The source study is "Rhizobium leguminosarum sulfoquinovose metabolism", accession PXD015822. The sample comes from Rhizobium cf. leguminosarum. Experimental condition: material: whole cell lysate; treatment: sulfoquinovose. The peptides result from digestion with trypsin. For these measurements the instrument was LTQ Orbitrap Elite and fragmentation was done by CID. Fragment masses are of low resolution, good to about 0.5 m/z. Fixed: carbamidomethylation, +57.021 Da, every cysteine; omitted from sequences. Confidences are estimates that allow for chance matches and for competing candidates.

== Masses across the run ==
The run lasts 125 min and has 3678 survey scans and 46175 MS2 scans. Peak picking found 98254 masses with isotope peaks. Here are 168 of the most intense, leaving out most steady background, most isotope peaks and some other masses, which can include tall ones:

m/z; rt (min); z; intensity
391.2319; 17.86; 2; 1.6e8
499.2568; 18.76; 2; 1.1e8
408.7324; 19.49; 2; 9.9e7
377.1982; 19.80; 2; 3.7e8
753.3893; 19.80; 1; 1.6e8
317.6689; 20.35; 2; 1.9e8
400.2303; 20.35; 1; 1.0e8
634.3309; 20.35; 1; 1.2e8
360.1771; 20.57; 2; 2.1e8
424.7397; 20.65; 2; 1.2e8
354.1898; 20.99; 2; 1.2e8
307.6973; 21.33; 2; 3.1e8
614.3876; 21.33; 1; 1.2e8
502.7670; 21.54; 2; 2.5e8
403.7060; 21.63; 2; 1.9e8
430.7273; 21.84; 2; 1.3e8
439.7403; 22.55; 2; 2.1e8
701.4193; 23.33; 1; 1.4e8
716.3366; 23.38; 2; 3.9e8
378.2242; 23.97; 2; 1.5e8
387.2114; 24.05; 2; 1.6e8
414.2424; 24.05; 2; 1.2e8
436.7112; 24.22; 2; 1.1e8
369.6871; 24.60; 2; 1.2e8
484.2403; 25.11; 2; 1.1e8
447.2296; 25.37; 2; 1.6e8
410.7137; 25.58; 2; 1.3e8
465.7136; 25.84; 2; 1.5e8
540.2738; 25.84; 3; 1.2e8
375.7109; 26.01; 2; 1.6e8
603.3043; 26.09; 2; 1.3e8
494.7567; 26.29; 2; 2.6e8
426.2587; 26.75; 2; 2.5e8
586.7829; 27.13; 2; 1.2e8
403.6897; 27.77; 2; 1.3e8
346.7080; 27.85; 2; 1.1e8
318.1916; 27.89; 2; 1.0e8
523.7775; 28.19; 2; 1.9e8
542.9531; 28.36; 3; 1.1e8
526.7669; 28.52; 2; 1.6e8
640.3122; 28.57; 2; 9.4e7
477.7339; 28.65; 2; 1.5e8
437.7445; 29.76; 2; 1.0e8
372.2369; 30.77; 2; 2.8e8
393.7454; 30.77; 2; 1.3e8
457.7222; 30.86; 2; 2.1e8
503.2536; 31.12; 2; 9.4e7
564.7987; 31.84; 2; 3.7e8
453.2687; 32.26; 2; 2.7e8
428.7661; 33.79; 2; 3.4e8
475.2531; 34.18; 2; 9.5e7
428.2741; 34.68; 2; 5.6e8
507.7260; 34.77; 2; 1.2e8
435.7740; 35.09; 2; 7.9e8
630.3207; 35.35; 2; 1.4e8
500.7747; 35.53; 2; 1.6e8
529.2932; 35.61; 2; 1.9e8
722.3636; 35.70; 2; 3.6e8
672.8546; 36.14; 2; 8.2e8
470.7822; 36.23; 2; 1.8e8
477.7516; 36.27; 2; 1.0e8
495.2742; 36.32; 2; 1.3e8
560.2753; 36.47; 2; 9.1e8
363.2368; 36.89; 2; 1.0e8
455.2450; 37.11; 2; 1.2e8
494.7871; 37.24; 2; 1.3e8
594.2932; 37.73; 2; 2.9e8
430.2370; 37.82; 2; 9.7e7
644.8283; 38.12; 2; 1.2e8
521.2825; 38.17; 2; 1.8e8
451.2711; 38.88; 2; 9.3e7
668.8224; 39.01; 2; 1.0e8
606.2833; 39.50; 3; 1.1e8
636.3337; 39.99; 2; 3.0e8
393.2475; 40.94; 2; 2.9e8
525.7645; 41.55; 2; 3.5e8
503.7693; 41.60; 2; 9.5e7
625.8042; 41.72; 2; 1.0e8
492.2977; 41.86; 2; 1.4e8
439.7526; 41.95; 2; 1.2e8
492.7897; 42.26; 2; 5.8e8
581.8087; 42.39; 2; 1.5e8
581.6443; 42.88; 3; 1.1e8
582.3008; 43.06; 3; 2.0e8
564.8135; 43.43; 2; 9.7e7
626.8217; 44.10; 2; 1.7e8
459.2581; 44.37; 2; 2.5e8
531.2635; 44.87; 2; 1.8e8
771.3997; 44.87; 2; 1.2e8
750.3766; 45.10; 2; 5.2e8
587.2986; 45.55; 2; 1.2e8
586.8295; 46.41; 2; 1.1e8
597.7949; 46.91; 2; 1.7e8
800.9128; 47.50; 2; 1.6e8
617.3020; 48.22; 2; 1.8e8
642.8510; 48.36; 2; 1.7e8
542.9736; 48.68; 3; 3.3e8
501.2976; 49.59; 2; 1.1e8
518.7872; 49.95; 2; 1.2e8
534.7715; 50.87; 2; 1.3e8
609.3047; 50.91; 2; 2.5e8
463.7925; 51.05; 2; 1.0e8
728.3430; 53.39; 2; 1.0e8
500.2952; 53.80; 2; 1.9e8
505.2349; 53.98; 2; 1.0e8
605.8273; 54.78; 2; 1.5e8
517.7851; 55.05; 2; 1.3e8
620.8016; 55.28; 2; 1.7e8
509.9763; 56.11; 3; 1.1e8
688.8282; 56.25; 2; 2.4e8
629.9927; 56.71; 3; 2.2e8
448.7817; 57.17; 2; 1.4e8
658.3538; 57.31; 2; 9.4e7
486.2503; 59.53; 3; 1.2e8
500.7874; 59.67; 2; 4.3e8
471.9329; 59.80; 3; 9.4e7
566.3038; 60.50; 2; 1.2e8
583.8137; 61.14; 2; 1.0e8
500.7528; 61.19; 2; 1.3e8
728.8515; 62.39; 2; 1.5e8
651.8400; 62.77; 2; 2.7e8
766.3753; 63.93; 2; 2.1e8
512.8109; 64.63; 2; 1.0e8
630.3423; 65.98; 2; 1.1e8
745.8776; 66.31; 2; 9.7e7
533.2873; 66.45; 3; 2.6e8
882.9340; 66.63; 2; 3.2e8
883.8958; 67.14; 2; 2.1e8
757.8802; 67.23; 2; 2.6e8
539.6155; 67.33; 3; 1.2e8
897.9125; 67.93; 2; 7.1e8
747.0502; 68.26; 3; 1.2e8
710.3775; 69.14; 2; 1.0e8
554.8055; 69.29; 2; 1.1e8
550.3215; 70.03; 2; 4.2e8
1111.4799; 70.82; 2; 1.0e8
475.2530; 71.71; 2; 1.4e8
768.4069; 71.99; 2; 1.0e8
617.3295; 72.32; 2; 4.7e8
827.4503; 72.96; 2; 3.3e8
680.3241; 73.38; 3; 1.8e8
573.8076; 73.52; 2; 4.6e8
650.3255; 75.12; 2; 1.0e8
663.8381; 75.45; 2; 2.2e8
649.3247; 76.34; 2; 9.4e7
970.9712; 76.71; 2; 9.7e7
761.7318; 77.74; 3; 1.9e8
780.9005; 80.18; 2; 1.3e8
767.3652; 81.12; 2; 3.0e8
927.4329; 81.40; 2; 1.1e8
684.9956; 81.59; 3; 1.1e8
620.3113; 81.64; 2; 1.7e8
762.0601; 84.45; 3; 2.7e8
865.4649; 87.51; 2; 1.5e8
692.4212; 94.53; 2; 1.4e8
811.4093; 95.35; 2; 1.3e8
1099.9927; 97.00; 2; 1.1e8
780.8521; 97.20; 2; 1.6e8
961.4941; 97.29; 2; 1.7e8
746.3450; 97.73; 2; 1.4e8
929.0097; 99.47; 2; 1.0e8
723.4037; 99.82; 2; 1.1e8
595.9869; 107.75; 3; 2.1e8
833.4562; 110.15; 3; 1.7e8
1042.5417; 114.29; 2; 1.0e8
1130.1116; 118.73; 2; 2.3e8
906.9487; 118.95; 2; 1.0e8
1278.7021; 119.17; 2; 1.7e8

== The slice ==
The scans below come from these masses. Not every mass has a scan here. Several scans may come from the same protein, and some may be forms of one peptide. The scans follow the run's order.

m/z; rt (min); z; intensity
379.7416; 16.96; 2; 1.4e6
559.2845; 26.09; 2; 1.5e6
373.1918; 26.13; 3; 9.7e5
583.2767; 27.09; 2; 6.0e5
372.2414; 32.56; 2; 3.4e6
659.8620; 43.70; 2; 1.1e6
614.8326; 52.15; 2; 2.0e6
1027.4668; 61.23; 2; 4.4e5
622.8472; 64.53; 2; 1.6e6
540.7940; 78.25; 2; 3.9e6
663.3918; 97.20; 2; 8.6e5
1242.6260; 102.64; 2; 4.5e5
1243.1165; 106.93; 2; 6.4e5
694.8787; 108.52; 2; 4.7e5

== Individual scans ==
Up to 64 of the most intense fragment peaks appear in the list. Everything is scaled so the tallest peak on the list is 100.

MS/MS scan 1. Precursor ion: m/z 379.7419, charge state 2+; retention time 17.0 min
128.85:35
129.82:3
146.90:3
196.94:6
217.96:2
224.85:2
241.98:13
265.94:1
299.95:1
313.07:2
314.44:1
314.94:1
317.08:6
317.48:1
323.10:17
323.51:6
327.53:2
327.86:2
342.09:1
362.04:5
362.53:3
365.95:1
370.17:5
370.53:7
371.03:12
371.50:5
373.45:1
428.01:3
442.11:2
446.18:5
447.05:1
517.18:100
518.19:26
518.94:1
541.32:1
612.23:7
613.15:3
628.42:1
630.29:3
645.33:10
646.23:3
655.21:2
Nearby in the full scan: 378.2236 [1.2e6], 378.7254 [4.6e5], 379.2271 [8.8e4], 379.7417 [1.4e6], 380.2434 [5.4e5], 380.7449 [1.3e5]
Fragment annotation:
- y1, 146.90
- y2, 217.96
- y3, 317.08
- y4, 446.18
- y5, 517.18
- y6, 645.33
- y6 2+, 323.10
- b2, 241.98
- b3, 313.07
- b4, 442.11
- b6, 612.23
- y1-H2O, 128.85
- y4 isotope, 447.05
- y5 isotope, 518.19
- b6 isotope, 613.15
- y6 isotope, 646.23
First choice: LKAEVAK (high)

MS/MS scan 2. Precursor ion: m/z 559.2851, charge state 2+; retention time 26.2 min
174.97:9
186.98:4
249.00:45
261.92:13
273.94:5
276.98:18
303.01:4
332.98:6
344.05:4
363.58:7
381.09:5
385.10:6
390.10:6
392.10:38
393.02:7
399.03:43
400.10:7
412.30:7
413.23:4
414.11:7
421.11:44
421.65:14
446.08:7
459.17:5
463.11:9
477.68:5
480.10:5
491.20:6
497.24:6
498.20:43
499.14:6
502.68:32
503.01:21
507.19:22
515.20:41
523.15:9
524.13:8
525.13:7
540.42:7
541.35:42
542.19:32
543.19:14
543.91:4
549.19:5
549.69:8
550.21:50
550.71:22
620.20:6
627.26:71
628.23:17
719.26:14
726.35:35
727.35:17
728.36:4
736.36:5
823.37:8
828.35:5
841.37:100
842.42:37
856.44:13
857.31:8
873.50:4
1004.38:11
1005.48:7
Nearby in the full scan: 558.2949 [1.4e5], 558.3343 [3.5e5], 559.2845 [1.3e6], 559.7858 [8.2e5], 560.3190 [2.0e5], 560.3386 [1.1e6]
Fragment annotation:
- y1, 174.97
- y2, 261.92
- y3, 399.03
- y4, 498.20
- y5, 627.26
- y6, 726.35
- y6 2+, 363.58
- y7, 841.37
- y7 2+, 421.11
- y8, 1004.38
- y8 2+, 502.68
- b2, 276.98
- b3, 392.10
- b4, 491.20
- b5, 620.20
- b6, 719.26
- b7, 856.44
- y3-H2O, 381.09
- y4-H2O, 480.10
- y7-H2O, 823.37
- a2, 249.00
- a7, 828.35
- b8-H2O 2+ or a4, 463.11
- p-H2O 2+, 550.21
- b3 isotope, 393.02
- y3 isotope, 400.10
- y4 isotope, 499.14
- y5 isotope, 628.23
- y6 isotope, 727.35
- y7 isotope, 842.42
- b7 isotope, 857.31
- y8 isotope, 1005.48
First choice: LYDVEVHSR (very high)

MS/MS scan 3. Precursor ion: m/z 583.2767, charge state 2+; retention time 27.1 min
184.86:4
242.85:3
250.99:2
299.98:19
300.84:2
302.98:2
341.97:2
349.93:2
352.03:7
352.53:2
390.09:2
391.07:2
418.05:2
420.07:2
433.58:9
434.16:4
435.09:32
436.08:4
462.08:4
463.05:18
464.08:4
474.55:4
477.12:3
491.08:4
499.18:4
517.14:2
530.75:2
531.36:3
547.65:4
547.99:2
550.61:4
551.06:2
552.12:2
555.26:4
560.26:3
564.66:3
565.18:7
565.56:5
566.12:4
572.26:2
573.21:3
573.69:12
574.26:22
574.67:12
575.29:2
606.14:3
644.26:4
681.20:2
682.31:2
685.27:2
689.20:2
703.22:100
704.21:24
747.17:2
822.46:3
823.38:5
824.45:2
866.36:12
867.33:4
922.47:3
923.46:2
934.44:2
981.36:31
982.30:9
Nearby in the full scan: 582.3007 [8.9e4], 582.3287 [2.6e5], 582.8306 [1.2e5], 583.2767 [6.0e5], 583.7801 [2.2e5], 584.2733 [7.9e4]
Fragment annotation:
- y3, 302.98
- y4, 390.09
- y5, 477.12
- y6, 606.14
- y7, 703.22
- y8, 866.36
- y8 2+, 433.58
- y9, 981.36
- b2, 184.86
- b3, 299.98
- b4, 463.05
- b5, 560.26
- b6, 689.20
- b9, 934.44
- a4, 435.09
- p-H2O 2+, 574.26
- b4 isotope, 464.08
- y7 isotope, 704.21
- y8 isotope, 867.33
- y9 isotope, 982.30
First choice: ALDYPESSAGR (very high)

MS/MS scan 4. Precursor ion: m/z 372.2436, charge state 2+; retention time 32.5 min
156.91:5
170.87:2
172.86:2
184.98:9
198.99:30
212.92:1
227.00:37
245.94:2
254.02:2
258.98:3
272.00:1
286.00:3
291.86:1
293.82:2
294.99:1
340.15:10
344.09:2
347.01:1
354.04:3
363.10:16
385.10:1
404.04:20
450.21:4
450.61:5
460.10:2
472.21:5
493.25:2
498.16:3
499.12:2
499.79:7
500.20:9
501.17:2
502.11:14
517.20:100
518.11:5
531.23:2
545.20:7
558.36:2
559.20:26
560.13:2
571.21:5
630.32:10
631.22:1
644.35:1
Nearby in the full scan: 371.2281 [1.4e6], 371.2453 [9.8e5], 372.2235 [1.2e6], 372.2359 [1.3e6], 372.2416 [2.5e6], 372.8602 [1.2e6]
Fragment annotation:
- y4, 404.04
- y5, 517.20
- y5 2+, 258.98
- y6, 630.32
- b2, 227.00
- b3, 340.15
- b5, 498.16
- y1-H2O, 156.91
- y5-NH3, 500.20
- a2, 198.99
- p-H2O 2+, 363.10
- y5-NH3 isotope, 501.17
- y5 isotope, 518.11
- y6 isotope, 631.22
First choice: LLLGTAR (moderate)

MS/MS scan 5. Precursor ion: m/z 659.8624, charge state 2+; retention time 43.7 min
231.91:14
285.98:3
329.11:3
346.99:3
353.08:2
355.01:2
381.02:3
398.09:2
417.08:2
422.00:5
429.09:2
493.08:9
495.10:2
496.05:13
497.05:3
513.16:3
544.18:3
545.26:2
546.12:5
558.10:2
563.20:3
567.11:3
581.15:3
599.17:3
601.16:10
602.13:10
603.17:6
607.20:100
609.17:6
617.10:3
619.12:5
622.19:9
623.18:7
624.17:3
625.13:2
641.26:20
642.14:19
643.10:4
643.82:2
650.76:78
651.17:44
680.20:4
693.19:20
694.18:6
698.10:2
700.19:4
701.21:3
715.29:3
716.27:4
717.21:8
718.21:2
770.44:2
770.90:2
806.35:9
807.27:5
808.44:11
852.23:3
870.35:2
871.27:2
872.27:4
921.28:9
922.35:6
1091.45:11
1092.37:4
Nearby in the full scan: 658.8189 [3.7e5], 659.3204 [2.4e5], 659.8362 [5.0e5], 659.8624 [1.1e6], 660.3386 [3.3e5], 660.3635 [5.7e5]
Fragment annotation: no assignments
First choice: no peptide assigned

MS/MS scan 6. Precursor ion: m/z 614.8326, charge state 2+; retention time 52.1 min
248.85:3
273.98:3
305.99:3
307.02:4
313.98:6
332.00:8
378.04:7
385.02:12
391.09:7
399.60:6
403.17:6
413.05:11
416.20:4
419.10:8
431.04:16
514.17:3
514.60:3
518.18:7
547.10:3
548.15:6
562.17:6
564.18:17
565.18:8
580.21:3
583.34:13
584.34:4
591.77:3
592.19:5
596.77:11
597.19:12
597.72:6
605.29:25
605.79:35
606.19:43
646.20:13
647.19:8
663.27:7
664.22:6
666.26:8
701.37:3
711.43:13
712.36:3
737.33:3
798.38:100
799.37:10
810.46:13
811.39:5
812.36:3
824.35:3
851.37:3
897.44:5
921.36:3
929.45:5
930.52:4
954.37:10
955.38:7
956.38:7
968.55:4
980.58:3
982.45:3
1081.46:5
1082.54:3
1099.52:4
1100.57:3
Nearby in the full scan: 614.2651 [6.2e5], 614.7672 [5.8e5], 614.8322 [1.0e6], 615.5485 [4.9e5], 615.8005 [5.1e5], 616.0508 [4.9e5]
Fragment annotation:
- y4, 416.20
- y7, 701.37
- y8, 798.38
- y9, 897.44
- y10, 968.55
- y11, 1099.52
- b3, 332.00
- b4, 431.04
- y11-H2O, 1081.46
- b3-H2O, 313.98
- b4-H2O, 413.05
- a4, 403.17
- b6-H2O or y6-NH3, 597.19
- p-H2O 2+, 606.19
- y8 isotope, 799.37
- y11 isotope, 1100.57
First choice: EMAVPSTPVIGK (moderate)

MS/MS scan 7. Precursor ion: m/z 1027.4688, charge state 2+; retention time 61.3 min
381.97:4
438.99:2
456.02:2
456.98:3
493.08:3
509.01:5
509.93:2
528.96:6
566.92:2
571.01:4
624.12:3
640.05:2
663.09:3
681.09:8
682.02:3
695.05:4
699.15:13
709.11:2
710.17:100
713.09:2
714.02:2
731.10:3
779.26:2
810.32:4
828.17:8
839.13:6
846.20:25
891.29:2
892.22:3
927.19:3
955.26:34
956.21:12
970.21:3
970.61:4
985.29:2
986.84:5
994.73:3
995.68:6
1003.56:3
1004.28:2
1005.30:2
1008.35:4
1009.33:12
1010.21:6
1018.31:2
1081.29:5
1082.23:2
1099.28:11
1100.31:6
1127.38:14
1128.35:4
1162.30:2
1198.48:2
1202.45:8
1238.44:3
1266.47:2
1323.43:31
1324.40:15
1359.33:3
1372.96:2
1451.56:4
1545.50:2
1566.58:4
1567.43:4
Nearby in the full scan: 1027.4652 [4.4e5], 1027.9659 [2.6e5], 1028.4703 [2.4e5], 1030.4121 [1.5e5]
Fragment annotation:
- y4, 509.01
- y5, 624.12
- y6, 695.05
- y8, 955.26
- y10, 1127.38
- y12, 1323.43
- y13, 1451.56
- y14, 1566.58
- b7, 731.10
- b8, 828.17
- b9, 927.19
- b11, 1099.28
- b13, 1359.33
- b15, 1545.50
- y9-H2O, 1008.35
- y9-NH3, 1009.33
- b7-H2O, 713.09
- b8-H2O, 810.32
- b11-H2O, 1081.29
- p-H2O 2+, 1018.31
- y4 isotope, 509.93
- y8 isotope, 956.21
- b11 isotope, 1100.31
- y10 isotope, 1128.35
- y12 isotope, 1324.40
- y14 isotope, 1567.43
First choice: GGPFEDQPVTAPYADGNYR (very high)

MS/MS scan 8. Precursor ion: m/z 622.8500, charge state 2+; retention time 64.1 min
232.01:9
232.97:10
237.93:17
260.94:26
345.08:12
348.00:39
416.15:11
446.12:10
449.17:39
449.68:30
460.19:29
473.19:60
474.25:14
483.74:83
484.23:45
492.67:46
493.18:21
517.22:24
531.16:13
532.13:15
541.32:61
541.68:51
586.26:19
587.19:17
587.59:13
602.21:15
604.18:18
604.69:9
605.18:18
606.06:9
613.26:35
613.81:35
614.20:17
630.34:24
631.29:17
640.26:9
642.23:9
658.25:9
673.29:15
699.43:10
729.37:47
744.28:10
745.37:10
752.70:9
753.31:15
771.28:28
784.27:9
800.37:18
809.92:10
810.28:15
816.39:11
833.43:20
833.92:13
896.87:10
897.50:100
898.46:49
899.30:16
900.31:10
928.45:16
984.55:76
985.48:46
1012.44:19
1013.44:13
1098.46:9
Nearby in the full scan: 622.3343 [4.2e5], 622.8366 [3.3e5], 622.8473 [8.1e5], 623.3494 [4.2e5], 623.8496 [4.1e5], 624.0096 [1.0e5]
Fragment annotation:
- y4, 446.12
- y5, 517.22
- y6, 630.34
- y7, 729.37
- y8, 800.37
- y9, 897.50
- y9 2+, 449.17
- y10, 984.55
- y10 2+, 492.67
- y11 2+, 541.32
- b2, 260.94
- b3, 348.00
- b9, 928.45
- b11, 1098.46
- a2, 232.97
- p-H2O 2+, 613.81
- y9 isotope, 898.46
- y10 isotope, 985.48
First choice: YPSPAVLAEAVK (high)

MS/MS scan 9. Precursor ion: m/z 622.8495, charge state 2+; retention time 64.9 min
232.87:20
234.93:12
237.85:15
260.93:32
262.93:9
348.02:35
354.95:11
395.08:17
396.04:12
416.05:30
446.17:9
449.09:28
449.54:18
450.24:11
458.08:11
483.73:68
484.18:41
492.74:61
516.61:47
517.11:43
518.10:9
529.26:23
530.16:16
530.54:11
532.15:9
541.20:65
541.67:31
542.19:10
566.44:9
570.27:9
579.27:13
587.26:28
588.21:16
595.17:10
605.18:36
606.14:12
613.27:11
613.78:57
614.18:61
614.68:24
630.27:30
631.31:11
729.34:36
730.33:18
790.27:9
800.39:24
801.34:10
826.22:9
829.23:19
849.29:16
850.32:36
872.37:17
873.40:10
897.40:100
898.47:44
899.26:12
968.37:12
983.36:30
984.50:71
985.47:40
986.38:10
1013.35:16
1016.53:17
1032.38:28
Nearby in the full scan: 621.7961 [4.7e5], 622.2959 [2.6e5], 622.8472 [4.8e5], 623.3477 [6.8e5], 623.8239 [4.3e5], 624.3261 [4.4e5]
Same precursor as scan 8. Shared peaks include that scan's y5, y6, y7, y8, y9, y10, y10 2+ and y11 2+.
Fragment annotation:
- y4, 446.17
- y5, 517.11
- y6, 630.27
- y7, 729.34
- y8, 800.39
- y9, 897.40
- y10, 984.50
- y10 2+, 492.74
- y11 2+, 541.20
- b2, 260.93
- b3, 348.02
- y6-NH3, 613.27
- a6, 587.26
- p-H2O 2+, 613.78
- y5 isotope, 518.10
- y6 isotope, 631.31
- y7 isotope, 730.33
- y8 isotope, 801.34
- y9 isotope, 898.47
- y10 isotope, 985.47
First choice: YPSPAVLAEAVK (high)

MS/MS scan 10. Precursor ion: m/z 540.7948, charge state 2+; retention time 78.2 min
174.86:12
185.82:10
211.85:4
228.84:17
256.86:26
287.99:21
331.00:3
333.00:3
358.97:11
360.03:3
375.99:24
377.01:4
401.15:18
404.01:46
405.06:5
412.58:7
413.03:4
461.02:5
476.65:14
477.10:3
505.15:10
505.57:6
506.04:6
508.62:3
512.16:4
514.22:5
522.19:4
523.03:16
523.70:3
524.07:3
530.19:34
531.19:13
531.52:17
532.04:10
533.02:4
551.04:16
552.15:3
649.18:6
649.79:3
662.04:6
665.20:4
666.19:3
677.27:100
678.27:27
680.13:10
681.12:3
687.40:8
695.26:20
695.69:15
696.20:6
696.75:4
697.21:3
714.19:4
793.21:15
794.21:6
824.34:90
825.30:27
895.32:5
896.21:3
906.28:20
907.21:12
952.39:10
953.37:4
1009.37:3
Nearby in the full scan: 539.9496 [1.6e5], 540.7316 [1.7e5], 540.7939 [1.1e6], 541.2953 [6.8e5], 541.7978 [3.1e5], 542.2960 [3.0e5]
Fragment annotation:
- y1, 174.86
- y2, 287.99
- y3, 401.15
- y4, 530.19
- y5, 677.27
- y6, 824.34
- y6 2+, 412.58
- y7, 895.32
- y8, 952.39
- y8 2+, 476.65
- y9, 1009.37
- y9 2+, 505.15
- b3, 185.82
- b4, 256.86
- b5, 404.01
- b6, 551.04
- b7, 680.13
- b8, 793.21
- b9, 906.28
- y4-H2O, 512.16
- b7-H2O, 662.04
- a5, 375.99
- p-H2O 2+, 531.52
- b5 isotope, 405.06
- y4 isotope, 531.19
- b6 isotope, 552.15
- y5 isotope, 678.27
- b7 isotope, 681.12
- b8 isotope, 794.21
- y6 isotope, 825.30
- y7 isotope, 896.21
- b9 isotope, 907.21
- y8 isotope, 953.37
First choice: AGGAFFELIR (very high)

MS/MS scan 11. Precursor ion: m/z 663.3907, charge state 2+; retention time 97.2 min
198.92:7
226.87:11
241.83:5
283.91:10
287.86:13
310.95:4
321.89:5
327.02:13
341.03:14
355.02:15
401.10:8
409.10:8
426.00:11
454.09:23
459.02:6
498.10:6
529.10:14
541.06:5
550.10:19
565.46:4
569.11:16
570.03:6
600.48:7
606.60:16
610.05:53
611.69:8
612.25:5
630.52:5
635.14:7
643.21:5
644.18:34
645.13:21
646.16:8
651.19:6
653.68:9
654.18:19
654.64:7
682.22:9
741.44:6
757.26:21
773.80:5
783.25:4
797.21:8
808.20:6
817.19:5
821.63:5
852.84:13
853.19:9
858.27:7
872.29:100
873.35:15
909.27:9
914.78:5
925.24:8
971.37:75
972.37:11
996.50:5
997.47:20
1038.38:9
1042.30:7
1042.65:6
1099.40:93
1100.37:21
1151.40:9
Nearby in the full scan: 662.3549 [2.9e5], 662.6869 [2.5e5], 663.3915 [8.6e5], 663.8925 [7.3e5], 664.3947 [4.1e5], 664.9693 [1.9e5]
Fragment annotation:
- y2, 287.86
- y3, 401.10
- y4, 529.10
- y5, 644.18
- y6, 757.26
- y7, 872.29
- y8, 971.37
- y9, 1042.30
- y10, 1099.40
- y10 2+, 550.10
- y11 2+, 606.60
- b2, 226.87
- b3, 283.91
- b4, 355.02
- b5, 454.09
- b6, 569.11
- b7, 682.22
- b8, 797.21
- b9, 925.24
- b10, 1038.38
- b11, 1151.40
- a2, 198.92
- a4, 327.02
- b6 isotope, 570.03
- y7 isotope, 873.35
- y8 isotope, 972.37
- y10 isotope, 1100.37
First choice: LLGAVDLDQILR (very high)

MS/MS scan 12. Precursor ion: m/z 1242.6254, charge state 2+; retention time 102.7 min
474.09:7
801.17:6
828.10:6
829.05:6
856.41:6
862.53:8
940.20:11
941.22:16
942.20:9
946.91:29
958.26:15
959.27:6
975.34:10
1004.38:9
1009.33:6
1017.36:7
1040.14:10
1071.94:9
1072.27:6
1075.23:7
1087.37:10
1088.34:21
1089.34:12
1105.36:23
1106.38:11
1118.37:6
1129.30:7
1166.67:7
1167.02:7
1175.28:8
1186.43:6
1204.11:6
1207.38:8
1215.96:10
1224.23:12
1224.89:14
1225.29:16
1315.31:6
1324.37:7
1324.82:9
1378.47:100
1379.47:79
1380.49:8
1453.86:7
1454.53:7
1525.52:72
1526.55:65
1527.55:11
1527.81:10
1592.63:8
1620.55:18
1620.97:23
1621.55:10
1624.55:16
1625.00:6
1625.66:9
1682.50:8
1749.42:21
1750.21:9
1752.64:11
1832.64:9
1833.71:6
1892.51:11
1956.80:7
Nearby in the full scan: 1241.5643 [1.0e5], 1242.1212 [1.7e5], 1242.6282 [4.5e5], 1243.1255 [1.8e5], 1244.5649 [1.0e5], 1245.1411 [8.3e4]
Fragment annotation:
- y4, 474.09
- y7, 801.17
- y9, 1017.36
- y10, 1118.37
- y12, 1378.47
- y13, 1525.52
- y14, 1624.55
- y15, 1752.64
- y17, 1956.80
- y19 2+, 1071.94
- y20 2+, 1129.30
- b9, 958.26
- b10, 1105.36
- b15, 1682.50
- b9-H2O, 940.20
- b9-NH3, 941.22
- b10-H2O, 1087.37
- b10-NH3, 1088.34
- b9-NH3 isotope, 942.20
- b9 isotope, 959.27
- b10-NH3 isotope, 1089.34
- b10 isotope, 1106.38
- y12 isotope, 1379.47
- y13 isotope, 1526.55
First choice: ILNGEGFQVFPYTTDDLVVAER isolated at M+1 (very high)

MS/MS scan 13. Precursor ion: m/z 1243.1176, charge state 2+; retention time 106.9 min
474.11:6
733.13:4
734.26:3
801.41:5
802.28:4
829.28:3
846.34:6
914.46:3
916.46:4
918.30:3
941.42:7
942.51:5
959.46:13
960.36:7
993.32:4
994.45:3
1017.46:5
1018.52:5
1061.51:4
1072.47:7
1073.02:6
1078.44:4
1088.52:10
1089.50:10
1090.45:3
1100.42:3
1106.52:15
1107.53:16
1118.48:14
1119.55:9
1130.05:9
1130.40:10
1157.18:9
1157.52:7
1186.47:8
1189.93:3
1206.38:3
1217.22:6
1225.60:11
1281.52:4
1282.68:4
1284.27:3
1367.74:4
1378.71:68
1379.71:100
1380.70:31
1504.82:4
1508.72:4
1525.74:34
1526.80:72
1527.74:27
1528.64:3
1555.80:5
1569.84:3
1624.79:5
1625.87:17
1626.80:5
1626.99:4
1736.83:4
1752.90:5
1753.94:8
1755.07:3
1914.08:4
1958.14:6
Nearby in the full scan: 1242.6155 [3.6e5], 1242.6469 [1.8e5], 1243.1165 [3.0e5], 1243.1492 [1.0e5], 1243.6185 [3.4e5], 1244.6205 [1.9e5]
Fragment annotation:
- y4, 474.11
- y7, 801.41
- y8, 916.46
- y9, 1017.46
- y10, 1118.48
- y11, 1281.52
- y12, 1378.71
- y13, 1525.74
- y14, 1624.79
- y15, 1752.90
- b9, 959.46
- b10, 1106.52
- y13-NH3, 1508.72
- b9-H2O, 941.42
- b10-H2O, 1088.52
- b11-NH3, 1186.47
- a10, 1078.44
- b9 isotope, 960.36
- y10 isotope, 1119.55
- y11 isotope, 1282.68
First choice: ILN[Deamidated]GEGFQVFPYTTDDLVVAER isolated at M+1 (low); or ILNGEGFQ[Deamidated]VFPYTTDDLVVAER isolated at M+1 (low)

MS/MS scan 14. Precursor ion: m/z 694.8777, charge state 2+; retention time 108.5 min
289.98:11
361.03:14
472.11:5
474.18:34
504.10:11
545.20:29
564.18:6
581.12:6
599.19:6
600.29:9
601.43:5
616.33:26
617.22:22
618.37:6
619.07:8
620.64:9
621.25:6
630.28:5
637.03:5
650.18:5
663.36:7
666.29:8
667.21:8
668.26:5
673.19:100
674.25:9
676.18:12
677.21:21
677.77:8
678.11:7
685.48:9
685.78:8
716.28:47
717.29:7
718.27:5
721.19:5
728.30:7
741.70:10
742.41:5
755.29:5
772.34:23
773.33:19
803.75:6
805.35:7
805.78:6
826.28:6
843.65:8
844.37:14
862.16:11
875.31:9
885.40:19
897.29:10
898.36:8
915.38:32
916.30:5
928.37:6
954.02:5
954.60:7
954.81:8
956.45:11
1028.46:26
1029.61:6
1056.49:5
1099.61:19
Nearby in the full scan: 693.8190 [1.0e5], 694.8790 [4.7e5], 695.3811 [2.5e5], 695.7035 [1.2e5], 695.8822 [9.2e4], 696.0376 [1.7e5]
Fragment annotation:
- y2, 289.98
- y3, 361.03
- y4, 474.18
- y5, 545.20
- y6, 616.33
- y7, 673.19
- y8, 772.34
- y9, 885.40
- y10, 956.45
- y13 2+, 666.29
- b5, 504.10
- b6, 617.22
- b7, 716.28
- b8, 773.33
- b9, 844.37
- b10, 915.38
- b11, 1028.46
- b12, 1099.61
- b9-H2O, 826.28
- b10-H2O, 897.29
- p-H2O 2+, 685.78
- b6 isotope, 618.37
- y7 isotope, 674.25
- b7 isotope, 717.29
- b10 isotope, 916.30
- b11 isotope, 1029.61
First choice: GDFLALVGAAIADR (very high)

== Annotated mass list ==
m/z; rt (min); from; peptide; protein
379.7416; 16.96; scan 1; LKAEVAK; -
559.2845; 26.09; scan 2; LYDVEVHSR; thiazole synthase (A0A2Z4YSX4)
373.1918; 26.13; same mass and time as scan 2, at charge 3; LYDVEVHSR; thiazole synthase (A0A2Z4YSX4)
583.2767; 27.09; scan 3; ALDYPESSAGR; Magnesium transporter MgtE (A0A154IB80)
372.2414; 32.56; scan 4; LLLGTAR (uncertain); thiazole synthase (A0A2Z4YSX4), if the peptide is right
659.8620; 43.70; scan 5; unlabelled; -
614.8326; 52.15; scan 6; EMAVPSTPVIGK (uncertain); thiazole synthase (A0A2Z4YSX4), if the peptide is right
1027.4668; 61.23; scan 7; GGPFEDQPVTAPYADGNYR; Gfo/Idh/MocA family oxidoreductase (A0A444HUQ5)
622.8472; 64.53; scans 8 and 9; YPSPAVLAEAVK; thiazole synthase (A0A2Z4YSX4)
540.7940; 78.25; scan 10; AGGAFFELIR; thiazole synthase (A0A2Z4YSX4)
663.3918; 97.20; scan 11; LLGAVDLDQILR; Magnesium transporter MgtE (A0A154IB80)
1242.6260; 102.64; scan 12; ILNGEGFQVFPYTTDDLVVAER isolated at M+1; thiazole synthase (A0A2Z4YSX4)
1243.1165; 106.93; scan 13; ILN[Deamidated]GEGFQVFPYTTDDLVVAER isolated at M+1 (uncertain); thiazole synthase (A0A2Z4YSX4)
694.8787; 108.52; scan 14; GDFLALVGAAIADR; Magnesium transporter MgtE (A0A154IB80)

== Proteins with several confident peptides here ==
- Scans 2, 8, 9, 10, 12 and 13: 4 peptides of thiazole synthase (DLJ82_7230, A0A2Z4YSX4, Rhizobium leguminosarum). These scans cover residues 4-12, 20-31, 51-60 and 119-140 of its 257 residues. Scans 4 and 6 may belong here too.
- Scans 3, 11 and 14: 3 peptides of Magnesium transporter MgtE (A4A59_30310, A0A154IB80, Rhizobium leguminosarum). These scans cover residues 30-43, 150-160 and 204-215 of its 471 residues.